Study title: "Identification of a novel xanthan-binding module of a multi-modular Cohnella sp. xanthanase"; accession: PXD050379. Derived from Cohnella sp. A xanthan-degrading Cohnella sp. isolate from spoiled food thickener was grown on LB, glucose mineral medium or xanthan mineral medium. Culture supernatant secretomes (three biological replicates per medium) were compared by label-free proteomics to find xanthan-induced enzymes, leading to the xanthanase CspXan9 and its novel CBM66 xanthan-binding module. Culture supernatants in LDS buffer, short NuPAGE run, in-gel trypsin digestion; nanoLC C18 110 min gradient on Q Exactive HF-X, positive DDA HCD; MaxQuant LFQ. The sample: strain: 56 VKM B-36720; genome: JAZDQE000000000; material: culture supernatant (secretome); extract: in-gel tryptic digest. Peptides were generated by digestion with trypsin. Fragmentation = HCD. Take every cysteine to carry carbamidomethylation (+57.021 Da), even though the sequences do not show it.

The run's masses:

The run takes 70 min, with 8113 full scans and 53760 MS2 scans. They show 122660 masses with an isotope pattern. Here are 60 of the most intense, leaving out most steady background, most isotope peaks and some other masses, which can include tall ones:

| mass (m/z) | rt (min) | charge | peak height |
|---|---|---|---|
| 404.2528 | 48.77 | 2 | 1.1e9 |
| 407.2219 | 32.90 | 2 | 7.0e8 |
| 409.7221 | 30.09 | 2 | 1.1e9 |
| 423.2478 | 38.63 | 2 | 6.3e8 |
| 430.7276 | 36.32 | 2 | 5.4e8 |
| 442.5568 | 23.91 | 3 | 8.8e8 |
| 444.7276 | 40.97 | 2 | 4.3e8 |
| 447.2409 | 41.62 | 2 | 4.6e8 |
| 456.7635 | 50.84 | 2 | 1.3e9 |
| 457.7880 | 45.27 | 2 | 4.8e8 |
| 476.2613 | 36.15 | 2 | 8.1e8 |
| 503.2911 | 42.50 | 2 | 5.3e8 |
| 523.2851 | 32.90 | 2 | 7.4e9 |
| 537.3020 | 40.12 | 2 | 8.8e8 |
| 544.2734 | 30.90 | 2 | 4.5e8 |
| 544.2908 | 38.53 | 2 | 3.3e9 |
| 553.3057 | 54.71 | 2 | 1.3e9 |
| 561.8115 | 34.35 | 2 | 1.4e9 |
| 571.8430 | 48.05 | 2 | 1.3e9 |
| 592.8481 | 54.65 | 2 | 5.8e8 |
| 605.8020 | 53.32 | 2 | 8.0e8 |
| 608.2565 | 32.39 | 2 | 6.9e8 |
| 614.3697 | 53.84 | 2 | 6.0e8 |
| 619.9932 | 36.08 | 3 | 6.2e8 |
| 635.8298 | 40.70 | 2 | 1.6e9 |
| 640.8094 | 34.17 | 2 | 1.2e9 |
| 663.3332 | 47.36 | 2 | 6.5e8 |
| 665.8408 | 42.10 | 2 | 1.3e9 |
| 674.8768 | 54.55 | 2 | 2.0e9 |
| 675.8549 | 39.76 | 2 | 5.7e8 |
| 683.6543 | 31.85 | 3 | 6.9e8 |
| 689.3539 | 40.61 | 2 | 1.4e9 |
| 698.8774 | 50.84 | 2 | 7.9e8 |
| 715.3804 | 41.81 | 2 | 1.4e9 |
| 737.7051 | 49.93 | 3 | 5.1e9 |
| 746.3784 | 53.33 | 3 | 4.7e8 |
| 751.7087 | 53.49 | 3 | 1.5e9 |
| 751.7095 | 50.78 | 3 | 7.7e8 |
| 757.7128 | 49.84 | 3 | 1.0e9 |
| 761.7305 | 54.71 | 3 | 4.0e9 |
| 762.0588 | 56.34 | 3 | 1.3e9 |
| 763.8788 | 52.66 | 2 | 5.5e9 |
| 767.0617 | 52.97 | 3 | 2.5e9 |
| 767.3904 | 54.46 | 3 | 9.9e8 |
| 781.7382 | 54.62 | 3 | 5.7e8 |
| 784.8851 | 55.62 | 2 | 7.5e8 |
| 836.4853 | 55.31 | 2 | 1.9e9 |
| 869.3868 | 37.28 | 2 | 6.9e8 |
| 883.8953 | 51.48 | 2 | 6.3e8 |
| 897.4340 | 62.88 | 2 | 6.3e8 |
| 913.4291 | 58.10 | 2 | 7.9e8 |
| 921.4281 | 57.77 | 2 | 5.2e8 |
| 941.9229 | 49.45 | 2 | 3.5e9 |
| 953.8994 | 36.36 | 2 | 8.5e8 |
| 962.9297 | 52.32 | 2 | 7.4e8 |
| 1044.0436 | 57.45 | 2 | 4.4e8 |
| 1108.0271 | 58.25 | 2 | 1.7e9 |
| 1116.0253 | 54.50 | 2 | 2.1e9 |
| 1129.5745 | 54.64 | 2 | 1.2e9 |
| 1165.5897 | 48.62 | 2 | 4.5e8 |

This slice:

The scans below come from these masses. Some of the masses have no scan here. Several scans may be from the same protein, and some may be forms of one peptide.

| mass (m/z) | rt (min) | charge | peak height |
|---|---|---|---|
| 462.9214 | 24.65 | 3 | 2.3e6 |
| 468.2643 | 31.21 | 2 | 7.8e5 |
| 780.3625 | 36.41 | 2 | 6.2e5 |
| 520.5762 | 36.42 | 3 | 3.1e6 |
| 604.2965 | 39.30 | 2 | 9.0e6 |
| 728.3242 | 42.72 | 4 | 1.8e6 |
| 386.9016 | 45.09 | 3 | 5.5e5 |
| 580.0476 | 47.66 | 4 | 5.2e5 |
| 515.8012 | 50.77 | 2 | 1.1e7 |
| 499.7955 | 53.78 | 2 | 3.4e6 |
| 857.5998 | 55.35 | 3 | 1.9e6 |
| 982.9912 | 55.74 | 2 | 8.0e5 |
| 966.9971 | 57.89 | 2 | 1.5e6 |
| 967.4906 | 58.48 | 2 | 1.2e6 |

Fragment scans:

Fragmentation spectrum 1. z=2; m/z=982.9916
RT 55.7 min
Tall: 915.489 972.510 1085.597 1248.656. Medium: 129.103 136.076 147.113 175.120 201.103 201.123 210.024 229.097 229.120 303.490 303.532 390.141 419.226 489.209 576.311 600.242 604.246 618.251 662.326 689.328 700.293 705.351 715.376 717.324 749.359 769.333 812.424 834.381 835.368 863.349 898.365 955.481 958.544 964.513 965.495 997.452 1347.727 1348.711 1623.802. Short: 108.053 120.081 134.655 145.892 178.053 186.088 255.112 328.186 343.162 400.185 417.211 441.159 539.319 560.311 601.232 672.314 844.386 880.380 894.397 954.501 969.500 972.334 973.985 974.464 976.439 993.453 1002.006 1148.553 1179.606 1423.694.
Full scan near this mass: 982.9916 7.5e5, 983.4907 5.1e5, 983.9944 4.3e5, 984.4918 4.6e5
Ion assignments:
| m/z | ion |
|---|---|
| 576.311 | y5 |
| 705.351 | y6 +E |
| 915.489 | y8 +PL |
| 972.510 | y9 +G |
| 1085.597 | y10 +L |
| 1248.656 | y11 +Y |
| 1347.727 | y12 +V |
| 229.120 | b2 +VE |
| 343.162 | b3 +N |
| 400.185 | b4 +G |
| 618.251 | b5 +W[+31.9898] |
| 717.324 | b6 +V |
| 880.380 | b7 +Y |
| 954.501 | y9-H2O |
| 955.481 | y9-NH3 |
| 600.242 | b5-H2O |
| 601.232 | b5-NH3 |
| 700.293 | b6-NH3 |
| 863.349 | b7-NH3 |
| 976.439 | b8-NH3 |
| 201.123 | a2 |
| 689.328 | a6 |
| 973.985 | prec-H2O 2+ |
| 390.141 | int NGW[+31.9898] |
| 489.209 | int NGW[+31.9898]V |
| 136.076 | imm(Y) |
Proposed peptides: {"VENGW[+31.9898]VYLGPLESNTRV": 0.90}
Source protein: Ubiquinol-cytochrome c reductase iron-sulfur subunit (KB449_11080, A0ABT6TFA3, Cohnella hashimotonis)

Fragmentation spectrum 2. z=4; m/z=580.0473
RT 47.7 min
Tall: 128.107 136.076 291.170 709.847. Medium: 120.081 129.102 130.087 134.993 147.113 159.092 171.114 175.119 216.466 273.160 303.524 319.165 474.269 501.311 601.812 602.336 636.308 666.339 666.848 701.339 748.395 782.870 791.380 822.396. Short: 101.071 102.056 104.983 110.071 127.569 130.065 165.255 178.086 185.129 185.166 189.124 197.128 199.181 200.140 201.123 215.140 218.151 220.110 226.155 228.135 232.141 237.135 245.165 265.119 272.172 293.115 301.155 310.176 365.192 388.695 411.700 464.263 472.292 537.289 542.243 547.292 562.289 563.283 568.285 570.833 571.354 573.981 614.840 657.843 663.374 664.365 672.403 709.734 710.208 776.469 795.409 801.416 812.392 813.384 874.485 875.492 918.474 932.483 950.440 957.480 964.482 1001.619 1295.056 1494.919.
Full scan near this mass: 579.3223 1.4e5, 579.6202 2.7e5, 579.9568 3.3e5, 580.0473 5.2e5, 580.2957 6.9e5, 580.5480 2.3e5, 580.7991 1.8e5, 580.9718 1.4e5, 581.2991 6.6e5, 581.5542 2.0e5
Ion assignments:
| m/z | ion |
|---|---|
| 147.113 | y1 +K |
| 218.151 | y2 +A |
| 663.374 | y6 |
| 776.469 | y7 +L |
| 1001.619 | y9 +PK |
| 501.311 | y9 2+ |
| 602.336 | y11 2+ +SD |
| 748.395 | y13 2+ +YE |
| 237.135 | b2 +VH |
| 365.192 | b3 +Q |
| 464.263 | b4 +V |
| 636.308 | b6 +DG |
| 822.396 | b7 +W |
| 411.700 | b7 2+ |
| 129.102 | y1-H2O |
| 130.087 | y1-NH3 |
| 200.140 | y2-H2O |
| 201.123 | y2-NH3 |
| 101.071 | imm(Q) |
| 102.056 | imm(E) |
| 110.071 | imm(H) |
| 120.081 | imm(F) |
| 136.076 | imm(Y) |
| 159.092 | imm(W) |
Proposed peptides: {"VHQVDGWYESDPKLQAFVAK": 0.99}
Source protein: Ubiquinol-cytochrome c reductase iron-sulfur subunit (KB449_11080, A0ABT6TFA3, Cohnella hashimotonis)

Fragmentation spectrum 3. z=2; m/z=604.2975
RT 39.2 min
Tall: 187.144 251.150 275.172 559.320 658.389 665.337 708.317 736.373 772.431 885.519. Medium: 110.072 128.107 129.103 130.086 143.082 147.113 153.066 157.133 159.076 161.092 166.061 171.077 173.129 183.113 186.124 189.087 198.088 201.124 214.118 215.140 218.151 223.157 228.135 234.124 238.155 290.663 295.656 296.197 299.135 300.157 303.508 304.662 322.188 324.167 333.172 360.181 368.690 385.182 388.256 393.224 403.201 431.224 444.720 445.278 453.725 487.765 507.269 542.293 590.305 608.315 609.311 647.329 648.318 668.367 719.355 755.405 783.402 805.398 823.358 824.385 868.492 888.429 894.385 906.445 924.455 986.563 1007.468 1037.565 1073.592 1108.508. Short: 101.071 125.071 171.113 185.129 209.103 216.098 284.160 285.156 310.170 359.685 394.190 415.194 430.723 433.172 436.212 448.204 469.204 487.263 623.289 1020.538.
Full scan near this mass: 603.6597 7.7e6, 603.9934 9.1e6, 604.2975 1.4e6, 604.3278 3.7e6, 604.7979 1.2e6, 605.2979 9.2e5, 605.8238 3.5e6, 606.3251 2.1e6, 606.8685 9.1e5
Ion assignments:
| m/z | ion |
|---|---|
| 147.113 | y1 +K |
| 448.204 | y4 +GDE |
| 708.317 | y6 +PY |
| 894.385 | y8 +AD |
| 1007.468 | y9 +I |
| 1108.508 | y10 +T |
| 201.124 | b2 +VT |
| 129.103 | y1-H2O |
| 130.086 | y1-NH3 |
| 183.113 | b2-H2O |
| 296.197 | b3-H2O |
| 173.129 | a2 |
Proposed peptides: {"VTIADPYGDEK": 0.98}
Source protein: Copper amine oxidase (KB449_16030, A0ABT6TID6, Cohnella hashimotonis)

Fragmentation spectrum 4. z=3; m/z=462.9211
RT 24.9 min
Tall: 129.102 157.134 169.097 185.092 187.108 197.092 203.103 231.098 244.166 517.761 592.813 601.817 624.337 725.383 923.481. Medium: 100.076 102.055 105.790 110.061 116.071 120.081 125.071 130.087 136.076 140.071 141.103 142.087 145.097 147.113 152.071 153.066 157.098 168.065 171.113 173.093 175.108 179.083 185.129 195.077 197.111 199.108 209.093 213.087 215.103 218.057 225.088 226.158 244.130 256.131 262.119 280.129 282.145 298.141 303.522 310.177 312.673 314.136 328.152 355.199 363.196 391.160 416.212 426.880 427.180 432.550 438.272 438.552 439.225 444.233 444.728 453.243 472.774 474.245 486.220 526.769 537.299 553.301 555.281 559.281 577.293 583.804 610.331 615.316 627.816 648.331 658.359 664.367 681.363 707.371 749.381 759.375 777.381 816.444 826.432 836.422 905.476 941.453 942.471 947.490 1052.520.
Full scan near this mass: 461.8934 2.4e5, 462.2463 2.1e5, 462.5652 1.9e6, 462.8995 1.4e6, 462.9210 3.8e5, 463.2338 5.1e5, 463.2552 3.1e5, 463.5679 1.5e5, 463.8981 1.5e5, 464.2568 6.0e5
Ion assignments:
| m/z | ion |
|---|---|
| 147.113 | y1 +K |
| 244.166 | y2 +P |
| 187.108 | y3 2+ +E |
| 816.444 | y7 |
| 472.774 | y8 2+ +K |
| 537.299 | y9 2+ +E |
| 601.817 | y10 2+ +E |
| 658.359 | y11 2+ +I |
| 185.129 | b2 +AI |
| 129.102 | y1-H2O |
| 130.087 | y1-NH3 |
| 355.199 | y3-H2O |
| 592.813 | y10-H2O 2+ |
| 553.301 | b5-H2O |
| 157.134 | a2 |
| 102.055 | imm(E) |
Proposed peptides: {"AIEEKDVTKEPK": 0.99}
Source protein: Ubiquinol-cytochrome c reductase iron-sulfur subunit (KB449_11080, A0ABT6TFA3, Cohnella hashimotonis)

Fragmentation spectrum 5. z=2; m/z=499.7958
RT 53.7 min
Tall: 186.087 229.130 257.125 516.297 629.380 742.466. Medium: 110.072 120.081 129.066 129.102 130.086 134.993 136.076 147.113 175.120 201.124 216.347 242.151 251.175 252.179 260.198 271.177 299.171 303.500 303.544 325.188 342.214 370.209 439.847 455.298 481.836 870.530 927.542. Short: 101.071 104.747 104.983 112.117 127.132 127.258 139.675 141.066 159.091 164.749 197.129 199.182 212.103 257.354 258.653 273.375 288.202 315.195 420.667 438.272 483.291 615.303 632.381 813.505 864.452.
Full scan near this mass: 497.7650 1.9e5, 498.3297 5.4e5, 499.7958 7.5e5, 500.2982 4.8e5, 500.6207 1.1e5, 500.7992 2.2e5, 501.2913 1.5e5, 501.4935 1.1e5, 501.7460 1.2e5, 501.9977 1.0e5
Ion assignments:
| m/z | ion |
|---|---|
| 175.120 | y1 +R |
| 288.202 | y2 +L |
| 516.297 | y4 +PM |
| 629.380 | y5 +I |
| 315.195 | y5 2+ |
| 742.466 | y6 +I |
| 813.505 | y7 +A |
| 870.530 | y8 +G |
| 927.542 | y9 +G |
| 129.066 | b2 +AG |
| 186.087 | b3 +G |
| 257.125 | b4 +A |
| 370.209 | b5 +I |
| 483.291 | b6 +I |
| 271.177 | y2-NH3 |
| 101.071 | a2 |
| 229.130 | a4 |
| 342.214 | a5 |
| 455.298 | a6 |
| 242.151 | int GAI |
| 299.171 | int GGAI |
Proposed peptides: {"AGGAIIPMLR": 0.80, "AGGAILPMIR": 0.20}
Source protein: Ubiquinol-cytochrome c reductase iron-sulfur subunit (KB449_11080, A0ABT6TFA3, Cohnella hashimotonis)

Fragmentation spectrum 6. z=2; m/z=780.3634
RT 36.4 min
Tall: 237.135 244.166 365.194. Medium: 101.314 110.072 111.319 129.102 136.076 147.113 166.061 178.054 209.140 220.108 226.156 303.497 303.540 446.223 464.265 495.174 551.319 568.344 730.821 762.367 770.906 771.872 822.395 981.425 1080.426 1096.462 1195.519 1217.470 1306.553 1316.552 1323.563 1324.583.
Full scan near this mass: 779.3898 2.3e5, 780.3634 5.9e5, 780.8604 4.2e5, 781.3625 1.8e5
Compared with scan 2, this peptide measures about 757.45 Da lighter. Shared peaks include that scan's b2, b3, b4, b7 and y1. Moved by the same mass: scan 2's y9 to 244.166 (y2 here).
Ion assignments:
| m/z | ion |
|---|---|
| 147.113 | y1 +K |
| 244.166 | y2 +P |
| 446.223 | y4 +SD |
| 981.425 | y8 |
| 1096.462 | y9 +D |
| 1195.519 | y10 +V |
| 1323.563 | y11 +Q |
| 730.821 | y12 2+ +H |
| 237.135 | b2 +VH |
| 365.194 | b3 +Q |
| 464.265 | b4 +V |
| 822.395 | b7 +DGW |
| 1316.552 | b11 |
| 129.102 | y1-H2O |
| 226.156 | y2-H2O |
| 1306.553 | y11-NH3 |
| 209.140 | a2 |
| 495.174 | int YESD |
| 110.072 | imm(H) |
| 136.076 | imm(Y) |
Proposed peptides: {"VHQVDGWYESDPK": 0.99}
Source protein: Ubiquinol-cytochrome c reductase iron-sulfur subunit (KB449_11080, A0ABT6TFA3, Cohnella hashimotonis)

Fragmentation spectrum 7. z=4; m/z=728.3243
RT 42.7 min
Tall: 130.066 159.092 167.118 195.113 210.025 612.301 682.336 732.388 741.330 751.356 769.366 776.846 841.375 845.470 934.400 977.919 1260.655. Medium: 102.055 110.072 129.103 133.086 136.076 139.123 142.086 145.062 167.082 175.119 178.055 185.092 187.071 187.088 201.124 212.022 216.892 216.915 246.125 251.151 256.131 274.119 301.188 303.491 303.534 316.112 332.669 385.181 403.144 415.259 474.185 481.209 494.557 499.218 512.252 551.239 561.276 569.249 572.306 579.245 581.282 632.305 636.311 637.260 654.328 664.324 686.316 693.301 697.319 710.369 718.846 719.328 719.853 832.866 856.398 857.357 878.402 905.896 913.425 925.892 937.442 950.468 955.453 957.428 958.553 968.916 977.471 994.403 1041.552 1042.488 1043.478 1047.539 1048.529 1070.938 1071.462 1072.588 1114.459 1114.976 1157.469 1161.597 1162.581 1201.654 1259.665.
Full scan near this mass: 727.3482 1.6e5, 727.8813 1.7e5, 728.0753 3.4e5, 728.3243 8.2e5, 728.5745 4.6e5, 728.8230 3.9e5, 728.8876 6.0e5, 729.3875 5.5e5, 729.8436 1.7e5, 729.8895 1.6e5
Ion assignments:
| m/z | ion |
|---|---|
| 175.119 | y1 +R |
| 697.319 | y6 |
| 857.357 | y7 +C |
| 994.403 | y8 +H |
| 1157.469 | y9 +Y |
| 579.245 | y9 2+ |
| 693.301 | y11 2+ +DL |
| 1071.462 | y18 2+ |
| 1114.976 | y19 2+ +S |
| 251.151 | b2 +HL |
| 569.249 | b5 +GCT |
| 682.336 | b6 +I |
| 769.366 | b7 +S |
| 385.181 | b7 2+ |
| 955.453 | b8 +W |
| 1042.488 | b9 +S |
| 832.866 | y14-H2O 2+ |
| 925.892 | y16-H2O 2+ |
| 551.239 | b5-H2O |
| 664.324 | b6-H2O |
| 332.669 | b6-H2O 2+ |
| 751.356 | b7-H2O |
| 937.442 | b8-H2O |
| 403.144 | int SGEE |
| 102.055 | imm(E) |
| 110.072 | imm(H) |
| 136.076 | imm(Y) |
| 159.092 | imm(W) |
Proposed peptides: {"HLGCTISWSGEEAPDLYHCPCHGAR": 0.90}
Source protein: Ubiquinol-cytochrome c reductase iron-sulfur subunit (KB449_11080, A0ABT6TFA3, Cohnella hashimotonis)

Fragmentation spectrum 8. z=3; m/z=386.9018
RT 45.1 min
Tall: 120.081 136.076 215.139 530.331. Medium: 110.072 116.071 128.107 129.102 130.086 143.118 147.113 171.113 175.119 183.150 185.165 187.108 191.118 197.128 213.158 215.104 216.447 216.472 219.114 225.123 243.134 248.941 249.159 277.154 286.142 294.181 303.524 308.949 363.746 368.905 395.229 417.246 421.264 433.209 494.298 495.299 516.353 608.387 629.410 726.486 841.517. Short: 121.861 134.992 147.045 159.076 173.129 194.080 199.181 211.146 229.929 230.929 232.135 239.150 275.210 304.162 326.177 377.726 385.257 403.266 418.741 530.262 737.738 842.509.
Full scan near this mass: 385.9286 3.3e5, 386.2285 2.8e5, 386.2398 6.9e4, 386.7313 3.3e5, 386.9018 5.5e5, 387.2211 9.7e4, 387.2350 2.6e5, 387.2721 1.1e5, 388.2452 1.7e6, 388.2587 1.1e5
Ion assignments:
| m/z | ion |
|---|---|
| 147.113 | y1 +K |
| 275.210 | y2 +K |
| 403.266 | y3 +Q |
| 516.353 | y4 +L |
| 726.486 | y6 +PL |
| 363.746 | y6 2+ |
| 841.517 | y7 +D |
| 421.264 | y7 2+ |
| 219.114 | b2 +FA |
| 433.209 | b4 +VD |
| 530.262 | b5 +P |
| 129.102 | y1-H2O |
| 130.086 | y1-NH3 |
| 385.257 | y3-H2O |
| 191.118 | a2 |
| 286.142 | int AVD |
| 120.081 | imm(F) |
Proposed peptides: {"FAVDPLLQKK": 0.90, "FAVDPILQKK": 0.05}
Source protein: Ubiquinol-cytochrome c reductase iron-sulfur subunit (KB449_11080, A0ABT6TFA3, Cohnella hashimotonis)

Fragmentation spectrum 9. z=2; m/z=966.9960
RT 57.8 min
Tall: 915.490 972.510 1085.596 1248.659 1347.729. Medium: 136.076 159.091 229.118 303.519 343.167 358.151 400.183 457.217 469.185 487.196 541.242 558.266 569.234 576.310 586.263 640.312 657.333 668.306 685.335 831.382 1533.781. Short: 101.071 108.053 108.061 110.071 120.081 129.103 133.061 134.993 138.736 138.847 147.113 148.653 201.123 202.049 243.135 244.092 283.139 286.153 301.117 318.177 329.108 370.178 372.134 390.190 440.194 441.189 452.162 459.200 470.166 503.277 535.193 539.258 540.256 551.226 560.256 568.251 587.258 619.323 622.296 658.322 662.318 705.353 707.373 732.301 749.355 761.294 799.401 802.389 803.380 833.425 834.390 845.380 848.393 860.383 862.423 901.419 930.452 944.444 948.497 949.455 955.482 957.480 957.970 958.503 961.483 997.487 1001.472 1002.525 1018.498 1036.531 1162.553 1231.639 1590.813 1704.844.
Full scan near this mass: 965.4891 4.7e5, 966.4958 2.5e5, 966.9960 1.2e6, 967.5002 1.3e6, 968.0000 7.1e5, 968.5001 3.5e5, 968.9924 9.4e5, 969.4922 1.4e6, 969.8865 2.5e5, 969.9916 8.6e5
Relative to scan 1, the neutral mass is about 31.99 Da lighter. The peaks in common include that scan's b4, y5, y6, y8, y9, y10, y11 and y12. Shifted by that mass: scan 1's b5 to 586.263, b6 to 685.335, b7 to 848.393.
Ion assignments:
| m/z | ion |
|---|---|
| 576.310 | y5 |
| 705.353 | y6 +E |
| 915.490 | y8 +PL |
| 972.510 | y9 +G |
| 1085.596 | y10 +L |
| 1248.659 | y11 +Y |
| 1347.729 | y12 +V |
| 1590.813 | y14 +GW |
| 229.118 | b2 +VE |
| 400.183 | b4 +NG |
| 586.263 | b5 +W |
| 685.335 | b6 +V |
| 848.393 | b7 +Y |
| 961.483 | b8 +L |
| 1018.498 | b9 +G |
| 955.482 | y9-NH3 |
| 1231.639 | y11-NH3 |
| 568.251 | b5-H2O |
| 569.234 | b5-NH3 |
| 668.306 | b6-NH3 |
| 944.444 | b8-NH3 |
| 1001.472 | b9-NH3 |
| 201.123 | a2 |
| 558.266 | a5 |
| 657.333 | a6 |
| 243.135 | int LE |
| 244.092 | int EN |
| 286.153 | int WV |
| 301.117 | int ENG |
| 358.151 | int NGW |
| 457.217 | int NGWV |
| 487.196 | int ENGW |
| 136.076 | imm(Y) |
| 159.091 | imm(W) |
Proposed peptides: {"VENGWVYLGPLESNTRV": 0.99}
Source protein: Ubiquinol-cytochrome c reductase iron-sulfur subunit (KB449_11080, A0ABT6TFA3, Cohnella hashimotonis)

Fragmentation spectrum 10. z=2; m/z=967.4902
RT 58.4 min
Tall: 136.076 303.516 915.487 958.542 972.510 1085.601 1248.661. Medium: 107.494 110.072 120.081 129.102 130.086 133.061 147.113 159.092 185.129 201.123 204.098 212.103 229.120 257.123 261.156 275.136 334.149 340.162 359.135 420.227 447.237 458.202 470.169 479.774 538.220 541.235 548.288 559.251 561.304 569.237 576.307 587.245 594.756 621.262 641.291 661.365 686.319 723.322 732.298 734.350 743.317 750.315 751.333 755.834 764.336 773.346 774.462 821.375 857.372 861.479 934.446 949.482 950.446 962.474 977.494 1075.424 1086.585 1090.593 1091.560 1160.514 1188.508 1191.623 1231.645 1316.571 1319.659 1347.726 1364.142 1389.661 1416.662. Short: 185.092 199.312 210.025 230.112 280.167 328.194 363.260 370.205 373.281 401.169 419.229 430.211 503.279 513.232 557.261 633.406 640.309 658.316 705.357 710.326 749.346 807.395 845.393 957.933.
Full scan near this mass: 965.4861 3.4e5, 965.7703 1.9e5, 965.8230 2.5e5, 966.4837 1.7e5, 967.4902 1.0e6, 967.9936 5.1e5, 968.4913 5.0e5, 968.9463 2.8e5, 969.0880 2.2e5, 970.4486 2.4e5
Against scan 9, the neutral mass is about 0.99 Da heavier. Shared peaks include scan 9's b2, y5, y6, y8, y9, y10, y11 and y12. Moved by the same mass: scan 9's b4 to 401.169, b5 to 587.245, b6 to 686.319, b8 to 962.474.
Ion assignments:
| m/z | ion |
|---|---|
| 576.307 | y5 |
| 705.357 | y6 +E |
| 915.487 | y8 +PL |
| 972.510 | y9 +G |
| 1085.601 | y10 +L |
| 1248.661 | y11 +Y |
| 1347.726 | y12 +V |
| 229.120 | b2 +VE |
| 401.169 | b4 +N[+0.9840]G |
| 587.245 | b5 +W |
| 686.319 | b6 +V |
| 962.474 | b8 +YL |
| 1231.645 | y11-NH3 |
| 569.237 | b5-H2O |
| 201.123 | a2 |
| 559.251 | a5 |
| 359.135 | int N[+0.9840]GW |
| 458.202 | int N[+0.9840]GWV |
| 136.076 | imm(Y) |
| 159.092 | imm(W) |
Proposed peptides: {"VEN[+0.9840]GWVYLGPLESNTRV": 0.95}
Source protein: Ubiquinol-cytochrome c reductase iron-sulfur subunit (KB449_11080, A0ABT6TFA3, Cohnella hashimotonis)

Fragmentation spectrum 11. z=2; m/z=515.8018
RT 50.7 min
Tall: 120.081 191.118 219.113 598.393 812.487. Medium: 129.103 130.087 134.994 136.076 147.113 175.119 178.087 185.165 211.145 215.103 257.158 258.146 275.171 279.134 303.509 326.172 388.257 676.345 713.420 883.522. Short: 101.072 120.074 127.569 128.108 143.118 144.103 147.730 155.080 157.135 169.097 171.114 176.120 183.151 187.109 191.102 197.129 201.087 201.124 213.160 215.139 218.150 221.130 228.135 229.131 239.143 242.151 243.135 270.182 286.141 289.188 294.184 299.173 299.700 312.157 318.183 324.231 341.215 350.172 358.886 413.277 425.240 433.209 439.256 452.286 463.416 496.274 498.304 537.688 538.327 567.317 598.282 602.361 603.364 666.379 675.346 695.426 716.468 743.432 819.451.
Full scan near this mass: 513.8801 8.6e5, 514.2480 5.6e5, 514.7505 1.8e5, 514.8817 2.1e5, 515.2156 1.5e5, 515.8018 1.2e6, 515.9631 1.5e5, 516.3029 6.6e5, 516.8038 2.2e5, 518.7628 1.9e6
Relative to scan 8, the neutral mass is about 128.09 Da lighter. The peaks in common include scan 8's b2, b4 and y1. Moved by the same mass, divided by the ion's charge: that scan's y3 to 275.171 (y2 here), y4 to 388.257 (y3 here), y6 to 598.393 (y5 here), y6 2+ to 299.700 (y5 2+ here), y7 to 713.420 (y6 here).
Ion assignments:
| m/z | ion |
|---|---|
| 147.113 | y1 +K |
| 275.171 | y2 +Q |
| 388.257 | y3 +L |
| 598.393 | y5 +PL |
| 299.700 | y5 2+ |
| 713.420 | y6 +D |
| 812.487 | y7 +V |
| 883.522 | y8 +A |
| 219.113 | b2 +FA |
| 318.183 | b3 +V |
| 433.209 | b4 +D |
| 129.103 | y1-H2O |
| 130.087 | y1-NH3 |
| 258.146 | y2-NH3 |
| 191.118 | a2 |
| 143.118 | int AV-CO |
| 171.114 | int AV |
| 183.151 | int PL-CO |
| 187.109 | int VD-CO |
| 211.145 | int PL |
| 215.103 | int VD |
| 242.151 | int LQ |
| 286.141 | int AVD |
| 312.157 | int VDP |
| 324.231 | int PLL |
| 326.172 | int DPL |
| 425.240 | int VDPL |
| 439.256 | int DPLL |
| 452.286 | int PLLQ |
| 101.072 | imm(Q) |
| 120.081 | imm(F) |
Proposed peptides: {"FAVDPLLQK": 0.90, "FAVDPILQK": 0.05}
Source protein: Ubiquinol-cytochrome c reductase iron-sulfur subunit (KB449_11080, A0ABT6TFA3, Cohnella hashimotonis)

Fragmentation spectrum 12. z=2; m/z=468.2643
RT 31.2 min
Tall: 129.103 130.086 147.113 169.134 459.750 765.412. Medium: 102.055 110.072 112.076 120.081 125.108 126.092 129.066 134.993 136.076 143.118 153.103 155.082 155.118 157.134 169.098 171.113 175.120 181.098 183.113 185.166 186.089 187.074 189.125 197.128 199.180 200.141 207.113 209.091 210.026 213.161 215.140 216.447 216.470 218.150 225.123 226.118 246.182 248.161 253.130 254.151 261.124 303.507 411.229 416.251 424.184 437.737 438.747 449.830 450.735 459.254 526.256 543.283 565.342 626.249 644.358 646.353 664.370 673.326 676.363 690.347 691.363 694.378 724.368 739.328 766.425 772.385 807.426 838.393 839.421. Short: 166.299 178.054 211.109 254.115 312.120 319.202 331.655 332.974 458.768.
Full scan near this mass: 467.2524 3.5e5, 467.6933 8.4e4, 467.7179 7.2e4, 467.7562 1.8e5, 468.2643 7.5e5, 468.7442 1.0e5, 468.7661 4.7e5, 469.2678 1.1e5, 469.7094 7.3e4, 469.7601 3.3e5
Ion assignments:
| m/z | ion |
|---|---|
| 147.113 | y1 +K |
| 246.182 | y2 +V |
| 694.378 | y6 |
| 765.412 | y7 +A |
| 171.113 | b1 +[+42.0106]-K |
| 543.283 | b5 |
| 690.347 | b6 +F |
| 129.103 | y1-H2O |
| 130.086 | y1-NH3 |
| 676.363 | y6-H2O |
| 225.123 | b2-NH3 |
| 526.256 | b5-NH3 |
| 673.326 | b6-NH3 |
| 772.385 | b7-NH3 |
| 143.118 | a1 |
| 459.750 | prec-NH3 2+ |
| 102.055 | imm(E) |
| 120.081 | imm(F) |
Proposed peptides: {"[+42.0106]-KAETAFVK": 0.90}
Source protein: Ubiquinol-cytochrome c reductase iron-sulfur subunit (KB449_11080, A0ABT6TFA3, Cohnella hashimotonis)

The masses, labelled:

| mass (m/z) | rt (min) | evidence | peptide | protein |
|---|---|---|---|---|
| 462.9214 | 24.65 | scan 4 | AIEEKDVTKEPK | Ubiquinol-cytochrome c reductase iron-sulfur subunit (A0ABT6TFA3) |
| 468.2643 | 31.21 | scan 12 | [+42.0106]-KAETAFVK | Ubiquinol-cytochrome c reductase iron-sulfur subunit (A0ABT6TFA3) |
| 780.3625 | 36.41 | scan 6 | VHQVDGWYESDPK | Ubiquinol-cytochrome c reductase iron-sulfur subunit (A0ABT6TFA3) |
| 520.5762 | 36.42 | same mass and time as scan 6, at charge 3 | VHQVDGWYESDPK | Ubiquinol-cytochrome c reductase iron-sulfur subunit (A0ABT6TFA3) |
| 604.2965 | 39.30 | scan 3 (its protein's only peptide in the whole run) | VTIADPYGDEK | Copper amine oxidase (A0ABT6TID6) (rests on one peptide) |
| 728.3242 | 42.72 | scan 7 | HLGCTISWSGEEAPDLYHCPCHGAR | Ubiquinol-cytochrome c reductase iron-sulfur subunit (A0ABT6TFA3) |
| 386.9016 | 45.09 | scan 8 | FAVDPLLQKK | Ubiquinol-cytochrome c reductase iron-sulfur subunit (A0ABT6TFA3) |
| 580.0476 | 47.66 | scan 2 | VHQVDGWYESDPKLQAFVAK | Ubiquinol-cytochrome c reductase iron-sulfur subunit (A0ABT6TFA3) |
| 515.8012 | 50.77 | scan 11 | FAVDPLLQK | Ubiquinol-cytochrome c reductase iron-sulfur subunit (A0ABT6TFA3) |
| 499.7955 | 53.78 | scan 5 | AGGAIIPMLR (I or L uncertain) | Ubiquinol-cytochrome c reductase iron-sulfur subunit (A0ABT6TFA3) |
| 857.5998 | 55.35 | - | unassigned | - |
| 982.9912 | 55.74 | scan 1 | VENGW[+31.9898]VYLGPLESNTRV | Ubiquinol-cytochrome c reductase iron-sulfur subunit (A0ABT6TFA3) |
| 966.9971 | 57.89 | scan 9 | VENGWVYLGPLESNTRV | Ubiquinol-cytochrome c reductase iron-sulfur subunit (A0ABT6TFA3) |
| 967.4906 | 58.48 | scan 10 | VEN[+0.9840]GWVYLGPLESNTRV | Ubiquinol-cytochrome c reductase iron-sulfur subunit (A0ABT6TFA3) |

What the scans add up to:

- Scans 1, 2, 4, 5, 6, 7, 8, 9, 10, 11 and 12: 9 peptides of Ubiquinol-cytochrome c reductase iron-sulfur subunit (KB449_11080, A0ABT6TFA3, Cohnella hashimotonis). These scans cover residues 37-75, 81-100, 115-139 and 161-177 of its 177 residues.